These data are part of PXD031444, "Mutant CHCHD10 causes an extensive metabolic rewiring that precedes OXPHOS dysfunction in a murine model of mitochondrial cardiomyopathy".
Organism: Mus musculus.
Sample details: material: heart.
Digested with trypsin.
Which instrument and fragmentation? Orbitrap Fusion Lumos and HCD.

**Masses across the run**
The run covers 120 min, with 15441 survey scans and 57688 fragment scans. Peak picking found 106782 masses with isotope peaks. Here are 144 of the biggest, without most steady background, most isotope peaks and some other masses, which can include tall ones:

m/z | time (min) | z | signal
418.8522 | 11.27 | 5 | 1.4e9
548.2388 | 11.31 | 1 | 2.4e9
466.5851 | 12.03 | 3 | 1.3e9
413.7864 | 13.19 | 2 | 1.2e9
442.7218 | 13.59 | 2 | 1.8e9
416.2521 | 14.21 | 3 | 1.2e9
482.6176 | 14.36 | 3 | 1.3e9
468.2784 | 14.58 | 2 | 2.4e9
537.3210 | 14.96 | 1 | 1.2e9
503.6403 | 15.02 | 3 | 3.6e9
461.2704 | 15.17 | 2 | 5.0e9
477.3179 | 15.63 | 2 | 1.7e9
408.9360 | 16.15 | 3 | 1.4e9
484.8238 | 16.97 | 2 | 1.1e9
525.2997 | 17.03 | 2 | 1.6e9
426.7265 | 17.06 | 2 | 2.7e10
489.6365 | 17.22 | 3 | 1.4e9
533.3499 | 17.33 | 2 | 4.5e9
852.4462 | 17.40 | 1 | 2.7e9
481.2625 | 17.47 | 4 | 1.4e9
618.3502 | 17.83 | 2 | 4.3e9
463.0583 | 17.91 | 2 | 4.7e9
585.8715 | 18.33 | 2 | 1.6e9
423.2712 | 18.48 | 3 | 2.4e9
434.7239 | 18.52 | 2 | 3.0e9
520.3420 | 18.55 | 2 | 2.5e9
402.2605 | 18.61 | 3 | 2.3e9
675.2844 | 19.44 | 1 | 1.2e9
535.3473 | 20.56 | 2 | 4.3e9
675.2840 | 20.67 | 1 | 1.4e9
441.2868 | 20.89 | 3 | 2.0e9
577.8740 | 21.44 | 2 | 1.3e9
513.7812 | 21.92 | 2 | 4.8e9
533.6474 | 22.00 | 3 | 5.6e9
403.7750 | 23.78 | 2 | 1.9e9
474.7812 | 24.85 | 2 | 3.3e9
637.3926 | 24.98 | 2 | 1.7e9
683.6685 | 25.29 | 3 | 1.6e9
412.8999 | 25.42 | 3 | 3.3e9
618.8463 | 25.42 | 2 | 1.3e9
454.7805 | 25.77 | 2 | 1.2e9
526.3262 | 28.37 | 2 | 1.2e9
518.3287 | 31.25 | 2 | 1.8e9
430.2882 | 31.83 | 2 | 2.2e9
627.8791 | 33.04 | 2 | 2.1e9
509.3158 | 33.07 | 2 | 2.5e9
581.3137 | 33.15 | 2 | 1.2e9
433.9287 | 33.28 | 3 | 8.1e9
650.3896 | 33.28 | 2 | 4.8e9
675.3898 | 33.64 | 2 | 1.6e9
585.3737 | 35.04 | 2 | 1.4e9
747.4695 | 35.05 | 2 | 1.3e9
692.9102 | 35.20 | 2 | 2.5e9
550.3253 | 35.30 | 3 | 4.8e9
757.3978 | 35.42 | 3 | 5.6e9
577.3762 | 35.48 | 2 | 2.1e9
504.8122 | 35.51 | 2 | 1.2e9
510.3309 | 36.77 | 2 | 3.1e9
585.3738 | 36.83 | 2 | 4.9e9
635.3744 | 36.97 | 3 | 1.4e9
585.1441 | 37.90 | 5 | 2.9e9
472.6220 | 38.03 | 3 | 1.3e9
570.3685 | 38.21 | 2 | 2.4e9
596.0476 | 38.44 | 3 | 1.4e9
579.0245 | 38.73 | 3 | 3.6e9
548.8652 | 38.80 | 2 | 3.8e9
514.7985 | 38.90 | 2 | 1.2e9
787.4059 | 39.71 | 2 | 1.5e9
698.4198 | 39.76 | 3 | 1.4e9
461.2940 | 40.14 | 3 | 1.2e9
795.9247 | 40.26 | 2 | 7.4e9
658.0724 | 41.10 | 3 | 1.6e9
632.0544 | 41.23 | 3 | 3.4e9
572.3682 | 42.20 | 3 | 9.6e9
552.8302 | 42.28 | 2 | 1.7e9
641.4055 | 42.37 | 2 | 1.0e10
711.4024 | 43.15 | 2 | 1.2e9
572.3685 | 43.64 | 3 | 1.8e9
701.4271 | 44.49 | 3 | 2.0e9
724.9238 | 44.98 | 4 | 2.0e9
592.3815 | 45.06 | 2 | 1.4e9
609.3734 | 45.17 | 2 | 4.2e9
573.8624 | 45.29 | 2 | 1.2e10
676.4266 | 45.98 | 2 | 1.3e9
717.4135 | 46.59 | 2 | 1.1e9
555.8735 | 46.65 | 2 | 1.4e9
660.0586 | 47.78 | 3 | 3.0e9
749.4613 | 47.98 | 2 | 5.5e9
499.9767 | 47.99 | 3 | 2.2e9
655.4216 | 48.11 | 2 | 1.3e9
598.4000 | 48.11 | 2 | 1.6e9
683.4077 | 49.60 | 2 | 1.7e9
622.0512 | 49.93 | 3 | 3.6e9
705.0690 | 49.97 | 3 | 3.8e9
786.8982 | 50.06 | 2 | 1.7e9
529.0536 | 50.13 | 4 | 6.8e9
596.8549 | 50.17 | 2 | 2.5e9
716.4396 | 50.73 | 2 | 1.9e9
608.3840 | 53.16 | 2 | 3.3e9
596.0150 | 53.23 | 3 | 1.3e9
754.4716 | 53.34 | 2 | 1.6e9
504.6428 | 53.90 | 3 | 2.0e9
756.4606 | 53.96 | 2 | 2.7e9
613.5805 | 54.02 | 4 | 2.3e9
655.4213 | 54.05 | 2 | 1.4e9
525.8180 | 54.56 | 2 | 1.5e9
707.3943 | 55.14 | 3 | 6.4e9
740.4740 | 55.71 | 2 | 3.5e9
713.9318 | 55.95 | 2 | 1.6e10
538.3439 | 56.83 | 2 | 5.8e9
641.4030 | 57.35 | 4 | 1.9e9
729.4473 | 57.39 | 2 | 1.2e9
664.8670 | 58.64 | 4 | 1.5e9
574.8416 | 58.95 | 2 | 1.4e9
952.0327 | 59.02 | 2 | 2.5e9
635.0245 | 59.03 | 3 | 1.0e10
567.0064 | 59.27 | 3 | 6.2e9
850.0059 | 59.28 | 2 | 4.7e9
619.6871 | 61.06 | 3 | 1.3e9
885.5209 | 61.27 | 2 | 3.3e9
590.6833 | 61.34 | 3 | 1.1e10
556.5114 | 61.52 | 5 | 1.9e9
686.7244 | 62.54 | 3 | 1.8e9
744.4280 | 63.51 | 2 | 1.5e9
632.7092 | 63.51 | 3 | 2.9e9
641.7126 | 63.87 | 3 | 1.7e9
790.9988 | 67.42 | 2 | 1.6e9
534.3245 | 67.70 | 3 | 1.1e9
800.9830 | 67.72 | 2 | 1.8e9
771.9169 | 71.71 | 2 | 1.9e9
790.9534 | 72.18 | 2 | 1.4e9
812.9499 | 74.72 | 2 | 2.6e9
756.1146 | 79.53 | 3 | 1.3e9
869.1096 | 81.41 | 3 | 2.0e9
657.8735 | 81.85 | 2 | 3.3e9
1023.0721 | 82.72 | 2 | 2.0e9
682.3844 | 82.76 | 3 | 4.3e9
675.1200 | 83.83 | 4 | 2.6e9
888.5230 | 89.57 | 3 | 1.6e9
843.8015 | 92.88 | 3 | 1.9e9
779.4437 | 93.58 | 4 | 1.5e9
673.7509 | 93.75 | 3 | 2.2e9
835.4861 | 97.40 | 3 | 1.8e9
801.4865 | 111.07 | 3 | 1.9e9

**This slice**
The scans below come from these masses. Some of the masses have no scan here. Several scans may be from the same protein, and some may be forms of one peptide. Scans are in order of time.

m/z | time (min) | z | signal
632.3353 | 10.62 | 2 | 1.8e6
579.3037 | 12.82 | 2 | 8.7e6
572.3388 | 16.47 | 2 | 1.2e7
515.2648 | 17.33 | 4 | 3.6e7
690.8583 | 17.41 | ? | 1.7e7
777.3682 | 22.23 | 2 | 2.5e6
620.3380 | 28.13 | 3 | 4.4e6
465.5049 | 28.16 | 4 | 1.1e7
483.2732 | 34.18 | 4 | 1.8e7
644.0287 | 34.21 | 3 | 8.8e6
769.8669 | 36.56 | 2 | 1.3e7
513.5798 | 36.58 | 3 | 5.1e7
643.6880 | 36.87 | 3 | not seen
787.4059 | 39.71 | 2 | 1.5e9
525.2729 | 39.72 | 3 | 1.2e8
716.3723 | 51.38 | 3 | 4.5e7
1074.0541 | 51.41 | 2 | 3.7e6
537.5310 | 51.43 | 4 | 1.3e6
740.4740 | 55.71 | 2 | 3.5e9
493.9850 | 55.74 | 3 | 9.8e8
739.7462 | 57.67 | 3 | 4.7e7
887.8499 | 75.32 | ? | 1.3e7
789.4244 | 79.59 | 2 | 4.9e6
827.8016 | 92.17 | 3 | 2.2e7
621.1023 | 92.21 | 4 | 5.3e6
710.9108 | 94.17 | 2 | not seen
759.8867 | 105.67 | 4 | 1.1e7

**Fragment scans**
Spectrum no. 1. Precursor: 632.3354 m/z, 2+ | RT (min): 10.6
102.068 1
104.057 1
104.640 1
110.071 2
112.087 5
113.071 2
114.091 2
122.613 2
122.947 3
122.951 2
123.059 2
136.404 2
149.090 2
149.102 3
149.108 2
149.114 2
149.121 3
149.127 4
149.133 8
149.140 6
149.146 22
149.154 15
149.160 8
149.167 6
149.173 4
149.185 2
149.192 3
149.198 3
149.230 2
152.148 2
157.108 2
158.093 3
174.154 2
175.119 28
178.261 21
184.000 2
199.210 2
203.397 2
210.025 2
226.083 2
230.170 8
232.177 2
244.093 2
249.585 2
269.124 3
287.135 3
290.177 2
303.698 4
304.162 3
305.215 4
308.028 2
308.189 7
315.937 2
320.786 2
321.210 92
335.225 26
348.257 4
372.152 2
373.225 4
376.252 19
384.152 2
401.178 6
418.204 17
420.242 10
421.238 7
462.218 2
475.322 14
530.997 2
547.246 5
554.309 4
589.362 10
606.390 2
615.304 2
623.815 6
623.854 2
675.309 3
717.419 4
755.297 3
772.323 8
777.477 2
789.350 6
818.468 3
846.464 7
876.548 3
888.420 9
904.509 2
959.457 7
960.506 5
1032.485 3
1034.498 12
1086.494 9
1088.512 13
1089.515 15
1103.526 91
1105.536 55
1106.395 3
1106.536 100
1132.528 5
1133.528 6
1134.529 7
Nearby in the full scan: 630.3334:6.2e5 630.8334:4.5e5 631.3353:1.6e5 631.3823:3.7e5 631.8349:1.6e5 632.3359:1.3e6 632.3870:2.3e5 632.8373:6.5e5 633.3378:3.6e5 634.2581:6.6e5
Plausible peptides:
1) (+304.21)-AVNQENER	99%
Marked peaks: [(175.119, "y1"), (376.252, "b1"), (418.204, "y3"), (475.322, "b2"), (589.362, "b3"), (888.420, "y7"), (772.323, "y6-NH3"), (846.464, "b5"), (789.350, "y6"), (623.815, "precursor-NH3²⁺"), (401.178, "y3-NH3"), (547.246, "y4"), (960.506, "b6"), (112.087, "Imm-R-NH3"), (348.257, "a1"), (717.419, "b4"), (305.215, "tag ion"), (287.135, "y2-NH3"), (675.309, "y5"), (304.162, "y2"), (818.468, "a5"), (158.093, "y1-NH3"), (157.108, "y1-H2O")]

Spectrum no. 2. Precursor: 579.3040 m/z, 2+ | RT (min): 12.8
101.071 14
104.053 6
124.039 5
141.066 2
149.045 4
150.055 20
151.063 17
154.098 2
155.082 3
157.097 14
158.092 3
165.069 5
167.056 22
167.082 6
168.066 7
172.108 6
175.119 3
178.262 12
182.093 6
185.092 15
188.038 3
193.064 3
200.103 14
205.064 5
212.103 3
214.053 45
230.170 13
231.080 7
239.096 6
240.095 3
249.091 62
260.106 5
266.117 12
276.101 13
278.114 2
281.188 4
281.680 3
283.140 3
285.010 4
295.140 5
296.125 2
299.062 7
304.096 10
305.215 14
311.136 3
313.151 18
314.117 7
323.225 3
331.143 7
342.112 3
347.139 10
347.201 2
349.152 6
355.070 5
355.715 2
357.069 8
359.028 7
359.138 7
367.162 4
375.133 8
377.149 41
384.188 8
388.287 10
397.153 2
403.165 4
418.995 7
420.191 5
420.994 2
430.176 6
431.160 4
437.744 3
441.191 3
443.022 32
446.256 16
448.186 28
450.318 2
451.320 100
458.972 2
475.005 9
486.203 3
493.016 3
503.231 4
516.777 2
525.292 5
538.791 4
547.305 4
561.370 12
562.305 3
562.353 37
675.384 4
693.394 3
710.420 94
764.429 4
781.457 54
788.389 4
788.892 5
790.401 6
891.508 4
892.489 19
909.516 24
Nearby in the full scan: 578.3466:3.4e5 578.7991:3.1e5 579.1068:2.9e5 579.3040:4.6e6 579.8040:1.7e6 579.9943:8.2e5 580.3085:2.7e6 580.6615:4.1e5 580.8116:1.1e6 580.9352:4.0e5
Plausible peptides:
1) TM(+15.99)QAMQK(+304.21)	95%
Marked peaks: [(451.320, "y1"), (710.420, "y3"), (249.091, "b2"), (781.457, "y4"), (377.149, "b3"), (562.353, "y2-NH3"), (448.186, "b4"), (909.516, "y5"), (892.489, "y5-NH3"), (313.151, "b3-CH4SO"), (185.092, "b2-CH4SO"), (305.215, "tag ion"), (200.103, "int QA"), (101.071, "Imm-Q"), (276.101, "int M(+15.99)Q"), (561.370, "y2-H2O"), (347.139, "int M(+15.99)QA"), (384.188, "b4-CH4SO"), (331.143, "int QAM"), (359.138, "b3-H2O"), (231.080, "b2-H2O"), (104.053, "Imm-M"), (430.176, "b4-H2O"), (172.108, "int QA-CO"), (349.152, "a3"), (420.191, "a4"), (260.106, "int MQ"), (431.160, "b4-NH3"), (547.305, "precursor-CH4SO²⁺"), (764.429, "y4-NH3"), (693.394, "y3-NH3")]

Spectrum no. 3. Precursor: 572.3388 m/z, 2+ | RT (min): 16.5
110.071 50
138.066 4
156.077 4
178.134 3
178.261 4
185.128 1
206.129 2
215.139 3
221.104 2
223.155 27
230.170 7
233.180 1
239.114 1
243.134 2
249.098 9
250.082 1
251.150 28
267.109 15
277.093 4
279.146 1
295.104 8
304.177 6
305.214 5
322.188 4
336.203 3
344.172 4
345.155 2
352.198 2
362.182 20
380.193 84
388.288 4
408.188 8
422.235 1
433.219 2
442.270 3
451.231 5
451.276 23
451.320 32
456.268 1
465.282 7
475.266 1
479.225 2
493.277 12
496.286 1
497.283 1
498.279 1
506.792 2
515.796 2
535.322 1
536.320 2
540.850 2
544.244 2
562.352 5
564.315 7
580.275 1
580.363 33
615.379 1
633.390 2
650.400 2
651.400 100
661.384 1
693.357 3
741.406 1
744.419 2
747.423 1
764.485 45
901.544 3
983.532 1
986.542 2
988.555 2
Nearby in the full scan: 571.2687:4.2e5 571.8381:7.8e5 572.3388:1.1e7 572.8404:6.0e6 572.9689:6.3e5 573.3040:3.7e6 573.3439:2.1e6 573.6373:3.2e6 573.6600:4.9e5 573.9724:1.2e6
Plausible peptides:
1) LEHLAEK(+304.21)	99%
Marked peaks: [(651.400, "y3"), (380.193, "b3"), (110.071, "Imm-H"), (764.485, "y4"), (580.363, "y2"), (451.320, "y1"), (251.150, "int HL"), (223.155, "int HL-CO"), (451.276, "y5²⁺"), (362.182, "b3-H2O"), (267.109, "int EH"), (493.277, "b4"), (249.098, "int EH-H2O"), (564.315, "b5"), (465.282, "a4"), (451.231, "int EHLA"), (305.214, "tag ion"), (562.352, "y2-H2O"), (322.188, "int HLA"), (901.544, "y5"), (442.270, "y5-H2O²⁺"), (215.139, "a2"), (693.357, "b6"), (633.390, "y3-H2O"), (536.320, "a5"), (352.198, "a3"), (243.134, "b2"), (515.796, "y6²⁺"), (506.792, "y6-H2O²⁺"), (475.266, "b4-H2O"), (239.114, "int EH-CO"), (185.128, "int LA")]

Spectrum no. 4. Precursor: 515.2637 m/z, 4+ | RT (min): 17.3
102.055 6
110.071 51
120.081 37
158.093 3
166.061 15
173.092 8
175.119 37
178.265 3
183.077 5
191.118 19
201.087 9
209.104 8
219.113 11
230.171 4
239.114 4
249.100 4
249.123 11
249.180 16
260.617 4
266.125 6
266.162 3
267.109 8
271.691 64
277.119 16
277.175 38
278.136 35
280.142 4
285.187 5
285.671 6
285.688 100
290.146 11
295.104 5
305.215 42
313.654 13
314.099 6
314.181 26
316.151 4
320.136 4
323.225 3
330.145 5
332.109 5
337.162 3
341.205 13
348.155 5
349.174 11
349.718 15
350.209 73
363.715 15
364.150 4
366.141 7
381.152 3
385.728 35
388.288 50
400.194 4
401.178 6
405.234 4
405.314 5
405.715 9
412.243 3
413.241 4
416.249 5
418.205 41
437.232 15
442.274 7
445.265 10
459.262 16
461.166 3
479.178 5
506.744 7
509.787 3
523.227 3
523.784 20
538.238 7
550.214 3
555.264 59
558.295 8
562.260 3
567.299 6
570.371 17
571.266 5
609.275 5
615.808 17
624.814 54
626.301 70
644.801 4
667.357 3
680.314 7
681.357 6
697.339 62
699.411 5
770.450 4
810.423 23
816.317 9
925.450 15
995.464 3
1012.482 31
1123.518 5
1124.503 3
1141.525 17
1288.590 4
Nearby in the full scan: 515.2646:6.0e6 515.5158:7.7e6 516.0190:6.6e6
Plausible peptides:
1) (+304.21)-KHEAFESDLAAHQDR	99%
Marked peaks: [(285.688, "b2²⁺"), (350.209, "b3²⁺"), (626.301, "y5"), (697.339, "y6"), (555.264, "y4"), (624.814, "b8²⁺"), (110.071, "Imm-H"), (305.215, "tag ion"), (418.205, "y3"), (277.175, "b2-NH3²⁺"), (120.081, "Imm-F"), (175.119, "y1"), (278.136, "y4²⁺"), (385.728, "b4²⁺"), (1012.482, "y9"), (810.423, "y7"), (523.784, "b6²⁺"), (191.118, "int AF-CO"), (615.808, "b8-H2O²⁺"), (1141.525, "y10"), (570.371, "b2"), (277.119, "int FE"), (459.262, "b5²⁺"), (925.450, "y8"), (341.205, "b3-H2O²⁺"), (313.654, "y5²⁺"), (349.174, "y6²⁺"), (249.123, "int FE-CO"), (290.146, "y2"), (219.113, "int AF"), (201.087, "int EA"), (405.715, "y7²⁺"), (267.109, "int HE"), (209.104, "int AH"), (558.295, "b7-H2O²⁺"), (173.092, "int EA-CO"), (506.744, "y9²⁺"), (538.238, "y4-NH3"), (680.314, "y12²⁺"), (401.178, "y3-NH3"), (567.299, "b7²⁺"), (266.125, "int HQ"), (102.055, "Imm-E"), (314.099, "int ESD-H2O"), (681.357, "b9²⁺"), (332.109, "int ESD"), (699.411, "b3"), (479.178, "int FESD"), (348.155, "int EAF"), (609.275, "y5-NH3"), (405.314, "a1"), (1123.518, "y10-H2O"), (183.077, "int EA-H2O"), (330.145, "int EAF-H2O"), (571.266, "y10²⁺"), (644.801, "y11²⁺"), (316.151, "int SDL"), (239.114, "int HE-CO"), (249.100, "int HE-H2O"), (770.450, "b4"), (400.194, "y3-H2O"), (280.142, "int AAH"), (364.150, "int FES"), (1288.590, "y11"), (381.152, "int HQD"), (562.260, "y10-H2O²⁺"), (337.162, "int AHQ"), (158.093, "y1-NH3"), (1124.503, "y10-NH3"), (995.464, "y9-NH3")]

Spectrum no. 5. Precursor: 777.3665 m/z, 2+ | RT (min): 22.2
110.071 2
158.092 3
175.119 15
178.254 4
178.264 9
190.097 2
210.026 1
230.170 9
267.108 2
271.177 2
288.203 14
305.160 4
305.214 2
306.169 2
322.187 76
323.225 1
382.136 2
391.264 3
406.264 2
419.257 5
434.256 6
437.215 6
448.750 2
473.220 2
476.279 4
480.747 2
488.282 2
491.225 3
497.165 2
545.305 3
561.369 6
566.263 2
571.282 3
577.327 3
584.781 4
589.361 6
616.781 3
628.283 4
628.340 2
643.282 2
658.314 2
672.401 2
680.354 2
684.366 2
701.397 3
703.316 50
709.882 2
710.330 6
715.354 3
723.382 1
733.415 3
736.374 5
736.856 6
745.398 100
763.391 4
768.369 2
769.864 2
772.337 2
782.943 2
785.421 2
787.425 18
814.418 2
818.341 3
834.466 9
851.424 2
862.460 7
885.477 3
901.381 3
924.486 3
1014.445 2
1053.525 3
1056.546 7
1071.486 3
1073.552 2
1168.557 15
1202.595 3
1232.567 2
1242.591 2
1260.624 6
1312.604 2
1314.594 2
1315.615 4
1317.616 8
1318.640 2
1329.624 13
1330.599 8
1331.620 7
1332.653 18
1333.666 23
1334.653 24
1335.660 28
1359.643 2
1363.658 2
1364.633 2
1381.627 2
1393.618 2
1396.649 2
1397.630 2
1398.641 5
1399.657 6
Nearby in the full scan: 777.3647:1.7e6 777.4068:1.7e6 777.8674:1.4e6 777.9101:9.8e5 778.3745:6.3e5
Plausible peptides:
1) (+304.21)-NGLM(+15.99)DHEDFR	90%
Marked peaks: [(322.187, "y2"), (703.316, "y5"), (787.425, "b5-CH4SO"), (1168.557, "b8-CH4SO"), (175.119, "y1"), (437.215, "y3"), (561.369, "a3"), (589.361, "b3"), (419.257, "b1"), (476.279, "b2"), (1315.615, "b9-CH4SO"), (305.160, "y2-NH3"), (818.341, "y6"), (391.264, "a1"), (158.092, "y1-NH3"), (901.381, "y7-CH4SO"), (1071.486, "y9-CH4SO"), (924.486, "b6-CH4SO"), (616.781, "b8²⁺"), (1053.525, "b7-CH4SO"), (851.424, "b5"), (305.214, "tag ion"), (672.401, "b4-CH4SO"), (110.071, "Imm-H"), (768.369, "precursor-H2O²⁺"), (497.165, "int DHED"), (382.136, "int DHE"), (566.263, "y4")]

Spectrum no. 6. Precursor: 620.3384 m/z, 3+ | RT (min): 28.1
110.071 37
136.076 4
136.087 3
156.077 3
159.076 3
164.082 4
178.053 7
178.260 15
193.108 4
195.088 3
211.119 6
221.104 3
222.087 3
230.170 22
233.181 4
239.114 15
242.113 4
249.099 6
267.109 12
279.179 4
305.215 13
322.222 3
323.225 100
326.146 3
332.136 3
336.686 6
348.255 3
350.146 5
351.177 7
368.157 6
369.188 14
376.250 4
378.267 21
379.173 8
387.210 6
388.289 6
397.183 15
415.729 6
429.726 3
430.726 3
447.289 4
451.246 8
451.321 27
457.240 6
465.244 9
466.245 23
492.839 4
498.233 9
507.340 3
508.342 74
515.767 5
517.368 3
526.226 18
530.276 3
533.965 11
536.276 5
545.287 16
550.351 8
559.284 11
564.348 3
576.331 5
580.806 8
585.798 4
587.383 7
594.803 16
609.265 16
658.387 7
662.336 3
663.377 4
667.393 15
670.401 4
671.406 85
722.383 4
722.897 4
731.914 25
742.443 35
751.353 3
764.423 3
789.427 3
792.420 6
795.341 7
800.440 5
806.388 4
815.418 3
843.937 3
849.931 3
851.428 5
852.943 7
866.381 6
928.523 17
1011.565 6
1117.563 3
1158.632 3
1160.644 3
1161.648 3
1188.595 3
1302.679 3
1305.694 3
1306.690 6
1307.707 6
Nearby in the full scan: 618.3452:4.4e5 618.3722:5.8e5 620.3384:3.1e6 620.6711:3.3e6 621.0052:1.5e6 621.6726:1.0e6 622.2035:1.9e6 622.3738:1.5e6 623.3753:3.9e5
Plausible peptides:
1) (+304.21)-ASTHETWAYGK(+304.21)	99%
Marked peaks: [(671.406, "y3"), (508.342, "y2"), (110.071, "Imm-H"), (742.443, "y4"), (451.321, "y1"), (466.245, "b6²⁺"), (928.523, "y5"), (594.803, "b8²⁺"), (305.215, "tag ion"), (559.284, "b7²⁺"), (457.240, "b6-H2O²⁺"), (368.157, "int THE"), (1011.565, "y6-H2O"), (350.146, "int THE-H2O"), (585.798, "b8-H2O²⁺"), (376.250, "b1"), (136.076, "Imm-Y"), (326.146, "int STH"), (1188.595, "b8"), (1117.563, "b7"), (348.255, "a1")]

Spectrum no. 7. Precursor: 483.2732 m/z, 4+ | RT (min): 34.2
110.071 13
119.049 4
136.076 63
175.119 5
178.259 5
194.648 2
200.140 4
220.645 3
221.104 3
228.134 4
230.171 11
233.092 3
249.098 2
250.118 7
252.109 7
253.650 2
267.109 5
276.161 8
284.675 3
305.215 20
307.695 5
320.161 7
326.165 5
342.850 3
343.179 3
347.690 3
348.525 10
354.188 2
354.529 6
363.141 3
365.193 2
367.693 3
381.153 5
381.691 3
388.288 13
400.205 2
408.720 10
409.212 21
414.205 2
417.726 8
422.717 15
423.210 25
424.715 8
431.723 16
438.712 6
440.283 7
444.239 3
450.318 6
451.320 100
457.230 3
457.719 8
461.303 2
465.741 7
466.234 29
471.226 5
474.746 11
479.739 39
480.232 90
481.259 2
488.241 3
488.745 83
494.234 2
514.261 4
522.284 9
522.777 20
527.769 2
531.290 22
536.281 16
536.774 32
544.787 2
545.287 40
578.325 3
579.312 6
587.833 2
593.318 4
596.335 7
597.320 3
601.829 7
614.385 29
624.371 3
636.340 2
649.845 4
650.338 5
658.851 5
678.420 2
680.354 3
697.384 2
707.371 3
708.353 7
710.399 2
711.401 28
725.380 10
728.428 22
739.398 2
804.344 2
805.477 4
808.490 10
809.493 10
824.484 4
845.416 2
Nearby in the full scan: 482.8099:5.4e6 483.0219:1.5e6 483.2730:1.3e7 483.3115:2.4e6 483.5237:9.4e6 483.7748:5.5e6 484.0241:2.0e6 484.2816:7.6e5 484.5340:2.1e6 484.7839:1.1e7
Plausible peptides:
1) (+304.21)-QYEHNIINYK(+304.21)	99%
Marked peaks: [(451.320, "y1"), (480.232, "b5-NH3²⁺"), (488.745, "b5²⁺"), (136.076, "Imm-Y"), (545.287, "b6²⁺"), (479.739, "b5-H2O²⁺"), (536.774, "b6-NH3²⁺"), (614.385, "y2"), (711.401, "y3-NH3"), (423.210, "b4-NH3²⁺"), (728.428, "y3"), (305.215, "tag ion"), (536.281, "b6-H2O²⁺"), (431.723, "b4²⁺"), (422.717, "b4-H2O²⁺"), (110.071, "Imm-H"), (725.380, "b3"), (252.109, "int HN"), (708.353, "b3-NH3"), (601.829, "b7²⁺"), (596.335, "b2"), (579.312, "b2-NH3"), (307.695, "y2²⁺"), (267.109, "int EH"), (658.851, "b8²⁺"), (650.338, "b8-NH3²⁺"), (381.153, "int EHN"), (824.484, "y4-NH3"), (593.318, "b7-NH3²⁺"), (228.134, "int NI"), (200.140, "int NI-CO"), (649.845, "b8-H2O²⁺"), (578.325, "b2-H2O"), (363.141, "int EHN-H2O"), (707.371, "b3-H2O"), (365.193, "int HNI"), (494.234, "int EHNI"), (697.384, "a3"), (249.098, "int EH-H2O"), (845.416, "b4-NH3")]

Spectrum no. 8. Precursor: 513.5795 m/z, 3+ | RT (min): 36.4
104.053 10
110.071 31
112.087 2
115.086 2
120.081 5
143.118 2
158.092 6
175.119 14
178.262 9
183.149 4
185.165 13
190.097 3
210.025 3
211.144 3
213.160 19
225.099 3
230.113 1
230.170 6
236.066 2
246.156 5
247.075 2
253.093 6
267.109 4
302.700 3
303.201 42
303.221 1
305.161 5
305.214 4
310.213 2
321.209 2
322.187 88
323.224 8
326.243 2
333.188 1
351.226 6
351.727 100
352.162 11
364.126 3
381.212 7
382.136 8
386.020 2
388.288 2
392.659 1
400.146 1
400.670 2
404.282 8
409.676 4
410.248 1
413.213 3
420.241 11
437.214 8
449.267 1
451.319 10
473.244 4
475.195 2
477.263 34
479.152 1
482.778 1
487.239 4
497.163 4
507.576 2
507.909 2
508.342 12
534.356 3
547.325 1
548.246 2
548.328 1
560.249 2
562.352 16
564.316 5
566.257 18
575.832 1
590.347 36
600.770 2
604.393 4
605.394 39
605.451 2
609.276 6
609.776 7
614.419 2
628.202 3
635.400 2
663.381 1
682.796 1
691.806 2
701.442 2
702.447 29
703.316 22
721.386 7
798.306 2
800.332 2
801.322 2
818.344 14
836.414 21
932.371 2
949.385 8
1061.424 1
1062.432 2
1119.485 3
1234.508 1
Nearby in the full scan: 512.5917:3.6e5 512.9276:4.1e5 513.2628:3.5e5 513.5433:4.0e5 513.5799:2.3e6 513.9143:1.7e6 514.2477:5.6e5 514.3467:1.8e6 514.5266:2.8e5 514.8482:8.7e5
Relative to scan 5, the neutral mass is about 15.00 Da lighter. Recurring here: that scan's y1, y2, y3, y4, y5 and y6. Moved by the same mass, divided by the ion's charge: that scan's b5 to 836.414, b8²⁺ to 609.276.
Plausible peptides:
1) (+304.21)-N(+0.98)GLMDHEDFR	99%
Marked peaks: [(322.187, "y2"), (590.347, "b3"), (477.263, "b2"), (110.071, "Imm-H"), (703.316, "y5"), (836.414, "b5"), (566.257, "y4"), (562.352, "a3"), (175.119, "y1"), (818.344, "y6"), (420.241, "b1"), (352.162, "y5²⁺"), (104.053, "Imm-M"), (382.136, "int DHE"), (949.385, "y7"), (437.214, "y3"), (721.386, "b4"), (609.776, "b8²⁺ M+1"), (609.276, "b8²⁺"), (158.092, "y1-NH3"), (253.093, "int DH"), (305.161, "y2-NH3"), (120.081, "Imm-F"), (497.163, "int DHED"), (305.214, "tag ion"), (487.239, "b6²⁺"), (267.109, "int HE"), (409.676, "y6²⁺"), (1119.485, "y9"), (364.126, "int DHE-H2O"), (225.099, "int DH-CO"), (475.195, "y7²⁺"), (507.909, "precursor-H2O³⁺ M+1"), (800.332, "y6-H2O"), (548.246, "y4-H2O"), (507.576, "precursor-H2O³⁺"), (560.249, "y9²⁺"), (247.075, "int MD"), (112.087, "Imm-R-NH3"), (801.322, "y6-NH3"), (400.670, "y6-H2O²⁺"), (449.267, "a2")]

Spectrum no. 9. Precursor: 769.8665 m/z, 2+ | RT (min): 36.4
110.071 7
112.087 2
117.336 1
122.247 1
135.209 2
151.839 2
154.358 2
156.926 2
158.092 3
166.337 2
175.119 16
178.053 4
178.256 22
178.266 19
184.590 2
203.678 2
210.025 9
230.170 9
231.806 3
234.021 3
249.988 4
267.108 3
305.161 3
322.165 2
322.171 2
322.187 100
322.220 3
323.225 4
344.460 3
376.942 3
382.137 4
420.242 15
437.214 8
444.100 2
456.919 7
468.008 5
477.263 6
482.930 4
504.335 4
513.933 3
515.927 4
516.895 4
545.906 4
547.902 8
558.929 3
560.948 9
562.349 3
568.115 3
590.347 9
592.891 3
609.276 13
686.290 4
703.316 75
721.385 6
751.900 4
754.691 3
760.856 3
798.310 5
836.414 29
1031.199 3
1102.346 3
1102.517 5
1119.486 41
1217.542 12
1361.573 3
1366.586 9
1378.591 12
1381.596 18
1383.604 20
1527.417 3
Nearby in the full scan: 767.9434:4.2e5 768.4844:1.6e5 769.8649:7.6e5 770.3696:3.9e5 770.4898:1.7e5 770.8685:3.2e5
The same neutral mass as scan 8, at another charge and at about the same time. The peaks in common include that scan's b4, b5, b8²⁺, y1, y2, y3, y5 and y9.
Plausible peptides:
1) (+304.21)-N(+0.98)GLMDHEDFR	99%
Marked peaks: [(322.187, "y2"), (703.316, "y5"), (1119.486, "y9"), (836.414, "b5"), (175.119, "y1"), (420.242, "b1"), (609.276, "b8²⁺"), (1217.542, "b8"), (590.347, "b3"), (437.214, "y3"), (110.071, "Imm-H"), (721.385, "b4"), (477.263, "b2"), (1102.517, "b7"), (382.137, "int DHE"), (686.290, "y5-NH3"), (305.161, "y2-NH3"), (760.856, "precursor-H2O²⁺"), (158.092, "y1-NH3"), (267.108, "int HE"), (562.349, "a3"), (112.087, "Imm-R-NH3")]

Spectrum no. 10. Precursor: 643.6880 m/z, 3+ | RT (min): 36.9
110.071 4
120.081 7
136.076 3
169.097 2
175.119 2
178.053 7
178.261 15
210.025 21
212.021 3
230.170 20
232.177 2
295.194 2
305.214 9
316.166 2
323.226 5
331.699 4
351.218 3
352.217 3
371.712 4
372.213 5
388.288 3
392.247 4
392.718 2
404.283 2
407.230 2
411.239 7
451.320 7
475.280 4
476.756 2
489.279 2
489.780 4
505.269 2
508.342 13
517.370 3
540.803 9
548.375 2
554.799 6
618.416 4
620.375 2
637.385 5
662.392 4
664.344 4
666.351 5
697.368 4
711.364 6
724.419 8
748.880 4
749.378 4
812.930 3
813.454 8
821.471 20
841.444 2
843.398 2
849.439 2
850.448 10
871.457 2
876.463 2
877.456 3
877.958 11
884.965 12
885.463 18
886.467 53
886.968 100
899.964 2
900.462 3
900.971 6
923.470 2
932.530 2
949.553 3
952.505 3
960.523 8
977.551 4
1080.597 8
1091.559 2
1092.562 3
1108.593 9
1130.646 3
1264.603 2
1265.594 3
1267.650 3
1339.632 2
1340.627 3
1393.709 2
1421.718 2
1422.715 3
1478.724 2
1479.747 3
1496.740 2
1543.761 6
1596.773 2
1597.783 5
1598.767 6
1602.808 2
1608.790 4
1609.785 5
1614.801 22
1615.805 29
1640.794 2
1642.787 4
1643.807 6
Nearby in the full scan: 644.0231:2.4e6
Plausible peptides:
1) (+304.21)-SNRPAFMPSEGK(+304.21)	99%
Marked peaks: [(821.471, "y5"), (508.342, "y2"), (305.214, "tag ion"), (1108.593, "b7"), (960.523, "b6-NH3"), (724.419, "y4"), (813.454, "b5-NH3"), (1080.597, "a7"), (451.320, "y1"), (120.081, "Imm-F"), (411.239, "y5²⁺"), (554.799, "b7²⁺"), (711.364, "b10²⁺"), (637.385, "y3"), (662.392, "b3"), (331.699, "b3²⁺"), (371.712, "b4-NH3²⁺"), (977.551, "b6"), (392.247, "b1"), (952.505, "y6"), (949.553, "a6"), (1422.715, "b10 M+1"), (489.279, "b6²⁺"), (1421.718, "b10"), (476.756, "y6²⁺"), (1091.559, "b7-NH3"), (407.230, "b5-NH3²⁺"), (316.166, "int PAF")]

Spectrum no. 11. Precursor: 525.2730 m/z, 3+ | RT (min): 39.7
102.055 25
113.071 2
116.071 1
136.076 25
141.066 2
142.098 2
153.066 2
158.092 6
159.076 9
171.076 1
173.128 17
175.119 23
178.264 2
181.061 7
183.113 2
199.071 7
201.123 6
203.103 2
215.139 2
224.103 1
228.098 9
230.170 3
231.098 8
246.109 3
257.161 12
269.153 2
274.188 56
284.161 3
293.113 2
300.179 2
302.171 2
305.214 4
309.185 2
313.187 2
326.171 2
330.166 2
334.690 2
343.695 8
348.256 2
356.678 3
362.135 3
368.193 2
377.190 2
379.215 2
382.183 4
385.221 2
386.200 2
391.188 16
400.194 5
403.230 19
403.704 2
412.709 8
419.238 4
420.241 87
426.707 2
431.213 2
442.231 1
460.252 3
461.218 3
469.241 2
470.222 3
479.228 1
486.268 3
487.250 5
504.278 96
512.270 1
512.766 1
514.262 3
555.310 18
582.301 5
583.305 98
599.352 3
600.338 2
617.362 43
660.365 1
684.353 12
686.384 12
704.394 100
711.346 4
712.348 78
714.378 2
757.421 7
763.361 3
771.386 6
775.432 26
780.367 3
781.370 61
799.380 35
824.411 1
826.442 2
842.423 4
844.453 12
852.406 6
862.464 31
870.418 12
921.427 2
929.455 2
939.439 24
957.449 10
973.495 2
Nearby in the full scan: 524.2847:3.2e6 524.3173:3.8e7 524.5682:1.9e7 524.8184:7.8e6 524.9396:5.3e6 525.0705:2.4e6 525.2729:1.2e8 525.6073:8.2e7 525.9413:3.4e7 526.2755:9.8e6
Plausible peptides:
1) (+304.21)-DYESASLTEVR	99%
Marked peaks: [(704.394, "y6"), (583.305, "b2"), (504.278, "y4"), (420.241, "b1"), (712.348, "b3"), (781.370, "b4-H2O"), (274.188, "y2"), (617.362, "y5"), (799.380, "b4"), (862.464, "y8"), (775.432, "y7"), (102.055, "Imm-E"), (136.076, "Imm-Y"), (939.439, "b6-H2O"), (175.119, "y1"), (403.230, "y3"), (555.310, "a2"), (173.128, "int SL-CO"), (686.384, "y6-H2O"), (684.353, "a3"), (257.161, "y2-NH3"), (870.418, "b5"), (844.453, "y8-H2O"), (957.449, "b6"), (228.098, "int SAS-H2O"), (159.076, "int SA"), (343.695, "y6-H2O²⁺"), (231.098, "int TE"), (757.421, "y7-H2O"), (201.123, "int SL"), (771.386, "a4"), (852.406, "b5-H2O"), (158.092, "y1-NH3"), (487.250, "y4-NH3"), (305.214, "tag ion"), (842.423, "a5"), (246.109, "int SAS"), (486.268, "y4-H2O"), (599.352, "y5-H2O"), (284.161, "int SLT-H2O"), (141.066, "int SA-H2O"), (203.103, "int TE-CO"), (330.166, "int TEV"), (215.139, "int LT"), (293.113, "int YE"), (386.200, "y3-NH3"), (431.213, "int SLTE"), (302.171, "int SLT"), (385.221, "y3-H2O"), (973.495, "y9-H2O"), (600.338, "y5-NH3"), (183.113, "int SL-H2O"), (300.179, "y5-H2O²⁺"), (309.185, "y5²⁺"), (379.215, "y7-H2O²⁺"), (929.455, "a6")]

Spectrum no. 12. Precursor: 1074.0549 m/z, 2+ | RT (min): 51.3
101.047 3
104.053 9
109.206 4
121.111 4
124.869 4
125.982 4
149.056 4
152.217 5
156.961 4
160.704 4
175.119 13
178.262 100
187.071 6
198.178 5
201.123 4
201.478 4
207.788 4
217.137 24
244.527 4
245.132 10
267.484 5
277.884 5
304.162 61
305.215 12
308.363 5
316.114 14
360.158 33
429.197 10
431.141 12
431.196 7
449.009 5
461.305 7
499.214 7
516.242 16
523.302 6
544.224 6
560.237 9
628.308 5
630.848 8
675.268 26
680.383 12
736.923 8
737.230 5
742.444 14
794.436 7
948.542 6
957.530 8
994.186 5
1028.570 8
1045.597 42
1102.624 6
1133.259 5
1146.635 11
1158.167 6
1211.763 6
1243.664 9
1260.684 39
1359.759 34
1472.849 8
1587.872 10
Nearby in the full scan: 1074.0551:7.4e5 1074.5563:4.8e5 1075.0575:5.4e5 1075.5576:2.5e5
Plausible peptides:
1) MLDAEDIVNTPK(+304.21)PDER	99%
Marked peaks: [(304.162, "y2"), (1045.597, "y6"), (1260.684, "y8"), (1359.759, "y9"), (360.158, "b3"), (675.268, "b6"), (217.137, "a2"), (516.242, "y4"), (742.444, "int PK(+304.21)PD"), (316.114, "int DAE"), (175.119, "y1"), (431.141, "int DAED"), (305.215, "tag ion"), (680.383, "y9²⁺"), (1146.635, "y7"), (245.132, "b2"), (1587.872, "y11"), (429.197, "int LDAE"), (560.237, "b5"), (104.053, "Imm-M"), (1243.664, "y8-NH3"), (736.923, "y10²⁺"), (1028.570, "y6-NH3"), (1472.849, "y10"), (630.848, "y8²⁺"), (499.214, "y4-NH3"), (794.436, "y11²⁺"), (431.196, "b4"), (187.071, "int DA"), (948.542, "y5")]

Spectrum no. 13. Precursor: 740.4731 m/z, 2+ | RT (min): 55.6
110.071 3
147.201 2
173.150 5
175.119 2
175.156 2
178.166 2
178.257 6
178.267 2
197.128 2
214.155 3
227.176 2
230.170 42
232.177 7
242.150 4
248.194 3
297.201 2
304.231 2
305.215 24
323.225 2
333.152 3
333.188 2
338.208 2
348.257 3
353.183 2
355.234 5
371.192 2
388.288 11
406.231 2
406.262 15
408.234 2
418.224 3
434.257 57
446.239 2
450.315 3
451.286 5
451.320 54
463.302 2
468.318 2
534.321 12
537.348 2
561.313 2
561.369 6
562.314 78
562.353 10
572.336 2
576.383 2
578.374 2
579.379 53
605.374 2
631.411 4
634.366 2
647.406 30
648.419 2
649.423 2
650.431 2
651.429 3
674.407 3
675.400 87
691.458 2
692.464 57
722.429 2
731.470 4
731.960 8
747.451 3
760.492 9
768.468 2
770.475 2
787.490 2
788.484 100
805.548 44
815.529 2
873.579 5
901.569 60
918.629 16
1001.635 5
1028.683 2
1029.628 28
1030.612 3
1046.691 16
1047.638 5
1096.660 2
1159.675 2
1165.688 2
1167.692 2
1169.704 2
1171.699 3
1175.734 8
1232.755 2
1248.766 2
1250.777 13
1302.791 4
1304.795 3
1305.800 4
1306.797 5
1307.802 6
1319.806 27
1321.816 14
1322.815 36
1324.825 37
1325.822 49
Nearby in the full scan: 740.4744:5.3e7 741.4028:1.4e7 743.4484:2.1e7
Plausible peptides:
1) (+304.21)-EQILLQK(+304.21)	99%
Marked peaks: [(788.484, "b4"), (675.400, "b3"), (562.314, "b2"), (901.569, "b5"), (434.257, "b1"), (692.464, "y3"), (451.320, "y1"), (579.379, "y2"), (805.548, "y4"), (647.406, "a3"), (1029.628, "b6"), (305.215, "tag ion"), (918.629, "y5"), (1046.691, "y6"), (406.262, "a1"), (534.321, "a2"), (562.353, "y2-NH3"), (760.492, "a4"), (731.960, "precursor-NH3²⁺"), (561.369, "y2-H2O"), (1001.635, "a6"), (873.579, "a5"), (355.234, "int QIL"), (731.470, "precursor-H2O²⁺"), (242.150, "int QI"), (214.155, "int QI-CO"), (468.318, "int QILL"), (227.176, "int IL"), (770.475, "b4-H2O")]

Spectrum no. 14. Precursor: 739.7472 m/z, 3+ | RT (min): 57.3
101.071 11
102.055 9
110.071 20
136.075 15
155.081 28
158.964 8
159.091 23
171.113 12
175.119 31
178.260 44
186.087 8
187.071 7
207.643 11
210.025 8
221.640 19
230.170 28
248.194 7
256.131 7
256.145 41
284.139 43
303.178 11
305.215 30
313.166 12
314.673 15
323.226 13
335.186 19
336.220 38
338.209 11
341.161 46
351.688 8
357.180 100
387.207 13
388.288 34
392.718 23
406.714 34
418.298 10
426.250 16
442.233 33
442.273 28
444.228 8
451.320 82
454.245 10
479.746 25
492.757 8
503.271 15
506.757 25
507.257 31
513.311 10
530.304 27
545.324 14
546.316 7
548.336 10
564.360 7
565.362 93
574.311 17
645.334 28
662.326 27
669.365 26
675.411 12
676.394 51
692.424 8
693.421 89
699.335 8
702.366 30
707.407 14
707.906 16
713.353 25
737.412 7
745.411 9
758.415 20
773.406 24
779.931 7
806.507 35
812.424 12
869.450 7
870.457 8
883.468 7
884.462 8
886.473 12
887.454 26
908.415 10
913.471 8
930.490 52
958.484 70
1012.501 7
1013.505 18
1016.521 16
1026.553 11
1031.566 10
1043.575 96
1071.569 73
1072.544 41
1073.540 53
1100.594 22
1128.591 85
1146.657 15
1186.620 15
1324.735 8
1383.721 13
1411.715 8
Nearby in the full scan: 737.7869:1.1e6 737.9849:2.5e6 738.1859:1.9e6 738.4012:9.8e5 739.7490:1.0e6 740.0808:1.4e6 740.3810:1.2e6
Plausible peptides:
1) RQFAAQANAIGPWIQNK(+304.21)	99%
Marked peaks: [(1043.575, "a10"), (565.362, "y2"), (693.421, "y3"), (1128.591, "b11"), (451.320, "y1"), (1071.569, "b10"), (958.484, "b9"), (930.490, "a9"), (676.394, "y3-NH3"), (341.161, "int GPW"), (806.507, "y4"), (702.366, "b6"), (305.215, "tag ion"), (887.454, "b8"), (479.746, "b9²⁺"), (773.406, "b7"), (159.091, "Imm-W"), (1100.594, "a11"), (574.311, "b5"), (503.271, "b4"), (1146.657, "y7"), (545.324, "y6²⁺"), (1383.721, "a13"), (387.207, "b7²⁺"), (675.411, "y3-H2O"), (101.071, "Imm-Q"), (548.336, "y2-NH3"), (454.245, "int IGPW"), (745.411, "a7"), (1411.715, "b13"), (351.688, "b6²⁺"), (444.228, "b8²⁺"), (546.316, "a5")]

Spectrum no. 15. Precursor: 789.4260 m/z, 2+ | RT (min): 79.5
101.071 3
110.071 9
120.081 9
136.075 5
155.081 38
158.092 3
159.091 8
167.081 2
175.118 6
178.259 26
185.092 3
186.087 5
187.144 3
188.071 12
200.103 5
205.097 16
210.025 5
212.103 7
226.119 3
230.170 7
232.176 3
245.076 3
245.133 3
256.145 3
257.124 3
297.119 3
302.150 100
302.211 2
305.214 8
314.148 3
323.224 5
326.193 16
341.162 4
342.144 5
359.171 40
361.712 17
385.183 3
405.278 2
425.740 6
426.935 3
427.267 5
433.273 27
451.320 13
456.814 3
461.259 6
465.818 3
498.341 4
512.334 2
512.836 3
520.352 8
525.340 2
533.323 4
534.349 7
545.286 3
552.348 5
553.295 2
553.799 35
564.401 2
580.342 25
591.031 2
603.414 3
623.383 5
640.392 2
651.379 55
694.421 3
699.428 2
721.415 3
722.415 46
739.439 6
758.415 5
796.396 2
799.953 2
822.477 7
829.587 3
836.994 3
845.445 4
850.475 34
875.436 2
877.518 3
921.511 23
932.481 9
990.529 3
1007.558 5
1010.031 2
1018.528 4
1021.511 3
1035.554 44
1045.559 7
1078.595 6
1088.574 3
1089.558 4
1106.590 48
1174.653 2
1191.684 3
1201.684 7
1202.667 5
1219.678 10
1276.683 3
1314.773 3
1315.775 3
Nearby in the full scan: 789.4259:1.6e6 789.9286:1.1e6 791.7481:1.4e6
Plausible peptides:
1) (+304.21)-QFAAQANAIGPW	99%
Marked peaks: [(302.150, "y2"), (651.379, "b3"), (1106.590, "b8"), (722.415, "b4"), (1035.554, "b7"), (359.171, "y3"), (155.081, "int GP"), (850.475, "b5"), (433.273, "b1"), (580.342, "b2"), (921.511, "b6"), (205.097, "y1"), (1219.678, "b9"), (120.081, "Imm-F"), (159.091, "Imm-W"), (305.214, "tag ion"), (822.477, "a5"), (1078.595, "a8"), (623.383, "a3"), (552.348, "a2"), (1007.558, "a7"), (186.087, "int AN"), (200.103, "int AQ"), (1089.558, "b8-NH3"), (341.162, "y3-H2O"), (1018.528, "b7-NH3"), (1191.684, "a9"), (257.124, "int ANA"), (1088.574, "b8-H2O"), (694.421, "a4"), (314.148, "int QAN"), (385.183, "int AQAN"), (158.092, "int AN-CO"), (101.071, "Imm-Q"), (405.278, "a1")]

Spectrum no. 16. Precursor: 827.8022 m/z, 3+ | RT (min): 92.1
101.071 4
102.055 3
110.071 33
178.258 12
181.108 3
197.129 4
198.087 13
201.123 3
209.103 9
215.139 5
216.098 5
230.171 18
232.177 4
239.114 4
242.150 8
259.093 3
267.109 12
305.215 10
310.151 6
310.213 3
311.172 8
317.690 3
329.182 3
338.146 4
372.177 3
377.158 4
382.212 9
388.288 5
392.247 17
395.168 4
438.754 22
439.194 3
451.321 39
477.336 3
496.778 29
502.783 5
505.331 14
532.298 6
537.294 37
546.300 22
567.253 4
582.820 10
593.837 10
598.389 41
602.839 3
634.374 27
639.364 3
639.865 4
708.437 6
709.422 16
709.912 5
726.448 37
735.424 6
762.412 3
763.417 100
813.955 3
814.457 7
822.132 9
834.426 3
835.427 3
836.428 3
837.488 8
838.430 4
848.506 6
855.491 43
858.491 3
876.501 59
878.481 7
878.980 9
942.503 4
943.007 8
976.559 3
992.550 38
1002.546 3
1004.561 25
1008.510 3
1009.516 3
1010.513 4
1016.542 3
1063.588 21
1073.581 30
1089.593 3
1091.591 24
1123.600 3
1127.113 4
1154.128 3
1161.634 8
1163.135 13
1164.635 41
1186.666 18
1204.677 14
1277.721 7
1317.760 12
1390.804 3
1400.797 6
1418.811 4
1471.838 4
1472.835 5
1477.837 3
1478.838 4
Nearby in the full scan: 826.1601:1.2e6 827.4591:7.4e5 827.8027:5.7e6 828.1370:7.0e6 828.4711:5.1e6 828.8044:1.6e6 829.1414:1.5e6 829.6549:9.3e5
Plausible peptides:
1) (+304.21)-SIEEIQSLITAHEQFK(+304.21)	99%
Marked peaks: [(763.417, "b4"), (876.501, "b5"), (855.491, "y4"), (1164.635, "y7"), (598.389, "y2"), (451.321, "y1"), (992.550, "y5"), (726.448, "y3"), (110.071, "Imm-H"), (1073.581, "b7-H2O"), (496.778, "y5²⁺"), (634.374, "b3"), (1004.561, "b6"), (1091.591, "b7"), (1063.588, "y6"), (1186.666, "b8-H2O"), (392.247, "b1"), (709.422, "y3-NH3"), (1204.677, "b8"), (505.331, "b2"), (198.087, "int QS-H2O"), (1317.760, "b9"), (267.109, "int HE"), (582.820, "y7²⁺"), (305.215, "tag ion"), (878.980, "b13²⁺ M+1"), (209.103, "int AH"), (822.132, "precursor-NH3³⁺"), (311.172, "int IQS-H2O"), (837.488, "y4-H2O"), (943.007, "b14²⁺ M+1"), (242.150, "int IQ"), (878.481, "b13²⁺"), (1277.721, "y8"), (532.298, "y6²⁺"), (310.151, "int TAH"), (848.506, "a5"), (708.437, "y3-H2O"), (735.424, "a4"), (1400.797, "b10-H2O"), (1472.835, "b11-H2O M+1"), (216.098, "int QS"), (215.139, "int IT"), (377.158, "int HEQ-H2O"), (942.503, "b14²⁺"), (395.168, "int HEQ"), (1471.838, "b11-H2O"), (338.146, "int AHE"), (1418.811, "b10"), (101.071, "Imm-Q"), (639.865, "y8²⁺ M+1"), (197.129, "int IT-H2O"), (239.114, "int HE-CO"), (1478.838, "y10 M+1"), (813.955, "b12²⁺"), (439.194, "int TAHE"), (1477.837, "y10"), (372.177, "int IEE"), (259.093, "int EE"), (329.182, "int IQS"), (639.364, "y8²⁺"), (976.559, "a6"), (201.123, "int SL"), (477.336, "a2"), (181.108, "int AH-CO"), (858.491, "b5-H2O"), (1390.804, "y9"), (102.055, "Imm-E")]

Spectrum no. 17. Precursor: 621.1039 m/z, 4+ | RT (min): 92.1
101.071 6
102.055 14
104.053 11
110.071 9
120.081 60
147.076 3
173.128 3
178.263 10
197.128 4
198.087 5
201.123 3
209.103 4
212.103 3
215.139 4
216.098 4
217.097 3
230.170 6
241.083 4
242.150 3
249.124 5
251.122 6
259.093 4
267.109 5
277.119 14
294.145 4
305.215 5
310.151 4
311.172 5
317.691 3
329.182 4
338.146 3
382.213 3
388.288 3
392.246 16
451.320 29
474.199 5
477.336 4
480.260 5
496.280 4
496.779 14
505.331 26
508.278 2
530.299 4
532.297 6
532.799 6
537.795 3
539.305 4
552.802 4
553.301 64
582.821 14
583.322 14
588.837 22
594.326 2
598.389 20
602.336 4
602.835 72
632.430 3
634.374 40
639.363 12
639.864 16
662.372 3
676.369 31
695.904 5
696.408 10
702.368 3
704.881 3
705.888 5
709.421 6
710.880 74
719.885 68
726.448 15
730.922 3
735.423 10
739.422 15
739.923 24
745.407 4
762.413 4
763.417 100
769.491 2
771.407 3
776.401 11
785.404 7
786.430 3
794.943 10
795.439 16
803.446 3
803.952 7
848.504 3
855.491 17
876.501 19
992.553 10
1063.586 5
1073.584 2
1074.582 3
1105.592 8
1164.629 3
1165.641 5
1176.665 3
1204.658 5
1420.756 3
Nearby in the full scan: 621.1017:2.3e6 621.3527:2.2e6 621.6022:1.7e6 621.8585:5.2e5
Same neutral mass as scan 16, in a different charge state and at about the same time. Shared peaks include scan 16's y4, y5, y5²⁺, y6, y6²⁺, y7, y7²⁺ and y8²⁺.
Plausible peptides:
1) (+304.21)-SIEEIQSLITAHEQFK(+304.21)	99%
Marked peaks: [(763.417, "b4"), (120.081, "Imm-F"), (634.374, "b3"), (451.320, "y1"), (505.331, "b2"), (739.923, "y10²⁺ M+1"), (598.389, "y2"), (876.501, "b5"), (855.491, "y4"), (795.439, "y11-NH3²⁺ M+1"), (639.864, "y8²⁺ M+1"), (392.246, "b1"), (726.448, "y3"), (739.422, "y10²⁺"), (583.322, "y7²⁺ M+1"), (496.779, "y5²⁺"), (102.055, "Imm-E"), (582.821, "y7²⁺"), (639.363, "y8²⁺"), (735.423, "a4"), (794.943, "y11-NH3²⁺"), (992.553, "y5"), (110.071, "Imm-H"), (532.799, "y6²⁺ M+1"), (532.297, "y6²⁺"), (101.071, "Imm-Q"), (709.421, "y3-NH3"), (267.109, "int HE"), (198.087, "int QS-H2O"), (695.904, "y9²⁺"), (1063.586, "y6"), (305.215, "tag ion"), (311.172, "int IQS-H2O"), (259.093, "int EE"), (197.128, "int IT-H2O"), (209.103, "int AH"), (241.083, "int EE-H2O"), (310.151, "int TAH"), (216.098, "int QS"), (745.407, "b4-H2O"), (215.139, "int IT"), (477.336, "a2"), (329.182, "int IQS"), (242.150, "int IQ"), (1074.582, "b7-H2O M+1"), (803.446, "y11²⁺"), (201.123, "int SL"), (848.504, "a5"), (173.128, "int SL-CO"), (1164.629, "y7"), (338.146, "int AHE"), (1073.584, "b7-H2O")]

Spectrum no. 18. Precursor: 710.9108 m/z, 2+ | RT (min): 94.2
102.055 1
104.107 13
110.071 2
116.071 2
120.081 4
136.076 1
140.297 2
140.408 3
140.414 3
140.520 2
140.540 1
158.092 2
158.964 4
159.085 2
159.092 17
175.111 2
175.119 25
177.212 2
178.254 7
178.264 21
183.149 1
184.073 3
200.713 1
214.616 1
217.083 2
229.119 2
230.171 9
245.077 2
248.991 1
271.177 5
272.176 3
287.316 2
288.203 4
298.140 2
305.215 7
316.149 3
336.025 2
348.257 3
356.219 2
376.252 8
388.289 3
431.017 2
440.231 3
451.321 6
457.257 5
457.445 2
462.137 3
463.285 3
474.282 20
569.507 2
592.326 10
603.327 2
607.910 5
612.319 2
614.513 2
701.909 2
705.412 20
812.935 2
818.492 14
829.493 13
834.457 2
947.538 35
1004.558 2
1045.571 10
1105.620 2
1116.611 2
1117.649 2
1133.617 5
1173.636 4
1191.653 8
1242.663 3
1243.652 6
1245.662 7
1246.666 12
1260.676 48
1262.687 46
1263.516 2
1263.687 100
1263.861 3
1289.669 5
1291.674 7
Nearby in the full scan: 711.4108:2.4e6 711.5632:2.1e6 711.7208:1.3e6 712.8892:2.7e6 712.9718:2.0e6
Plausible peptides:
1) (+304.21)-ASELLEWIR	99%
Marked peaks: [(947.538, "b6"), (175.119, "y1"), (474.282, "y3"), (705.412, "b4"), (159.092, "Imm-W"), (818.492, "b5"), (829.493, "y6"), (1045.571, "y8"), (592.326, "b3"), (376.252, "b1"), (305.215, "tag ion"), (457.257, "y3-NH3"), (1133.617, "b7"), (271.177, "y2-NH3"), (288.203, "y2"), (348.257, "a1"), (463.285, "b2"), (1105.620, "a7"), (701.909, "precursor-H2O²⁺"), (603.327, "y4"), (356.219, "int ELL"), (158.092, "y1-NH3"), (102.055, "Imm-E")]

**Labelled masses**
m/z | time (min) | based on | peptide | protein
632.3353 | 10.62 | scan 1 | (+304.21)-AVNQENER | Actn2
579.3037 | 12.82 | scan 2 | TM(+15.99)QAMQK(+304.21) | Actn2
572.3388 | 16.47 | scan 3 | LEHLAEK(+304.21) | Actn2
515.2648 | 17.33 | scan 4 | (+304.21)-KHEAFESDLAAHQDR | Actn2 (or a close relative)
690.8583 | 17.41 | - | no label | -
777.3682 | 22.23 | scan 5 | (+304.21)-NGLM(+15.99)DHEDFR | Actn2
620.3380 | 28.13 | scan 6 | (+304.21)-ASTHETWAYGK(+304.21) | Actn2
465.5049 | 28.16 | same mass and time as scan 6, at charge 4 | (+304.21)-ASTHETWAYGK(+304.21) | Actn2
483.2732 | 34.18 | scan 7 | (+304.21)-QYEHNIINYK(+304.21) | Actn2
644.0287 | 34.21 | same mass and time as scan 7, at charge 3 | (+304.21)-QYEHNIINYK(+304.21) | Actn2
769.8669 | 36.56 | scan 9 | (+304.21)-N(+0.98)GLMDHEDFR | Actn2
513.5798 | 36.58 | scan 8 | (+304.21)-N(+0.98)GLMDHEDFR | Actn2
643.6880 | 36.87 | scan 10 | (+304.21)-SNRPAFMPSEGK(+304.21) | Actn2
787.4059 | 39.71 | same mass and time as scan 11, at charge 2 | (+304.21)-DYESASLTEVR | Actn2
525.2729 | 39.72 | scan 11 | (+304.21)-DYESASLTEVR | Actn2
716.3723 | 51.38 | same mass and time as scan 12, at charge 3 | MLDAEDIVNTPK(+304.21)PDER | Actn2
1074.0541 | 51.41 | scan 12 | MLDAEDIVNTPK(+304.21)PDER | Actn2
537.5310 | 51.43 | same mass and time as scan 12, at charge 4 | MLDAEDIVNTPK(+304.21)PDER | Actn2
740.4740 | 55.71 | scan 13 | (+304.21)-EQILLQK(+304.21) | Actn2
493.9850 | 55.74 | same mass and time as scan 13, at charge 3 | (+304.21)-EQILLQK(+304.21) | Actn2
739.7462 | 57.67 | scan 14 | RQFAAQANAIGPWIQNK(+304.21) | Actn2
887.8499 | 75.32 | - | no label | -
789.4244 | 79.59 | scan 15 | (+304.21)-QFAAQANAIGPW | Actn2 (or a close relative)
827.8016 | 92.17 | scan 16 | (+304.21)-SIEEIQSLITAHEQFK(+304.21) | Actn2
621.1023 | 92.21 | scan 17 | (+304.21)-SIEEIQSLITAHEQFK(+304.21) | Actn2
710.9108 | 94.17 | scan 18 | (+304.21)-ASELLEWIR | Actn2 (or a close relative)
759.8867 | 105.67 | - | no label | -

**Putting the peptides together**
- Scans 1, 2, 3, 4, 5, 6, 7, 8, 9, 10, 11, 12, 13, 14, 15, 16, 17 and 18: 15 peptides of Alpha-actinin-2 (Actn2, Q9JI91). These scans cover residues 228-243, 274-281, 290-298, 312-318, 355-366, 399-405, 410-438, 443-457, 547-562, 640-656, 680-689 and 770-779 of its 894 residues. 3 of the peptides could also come from a close relative.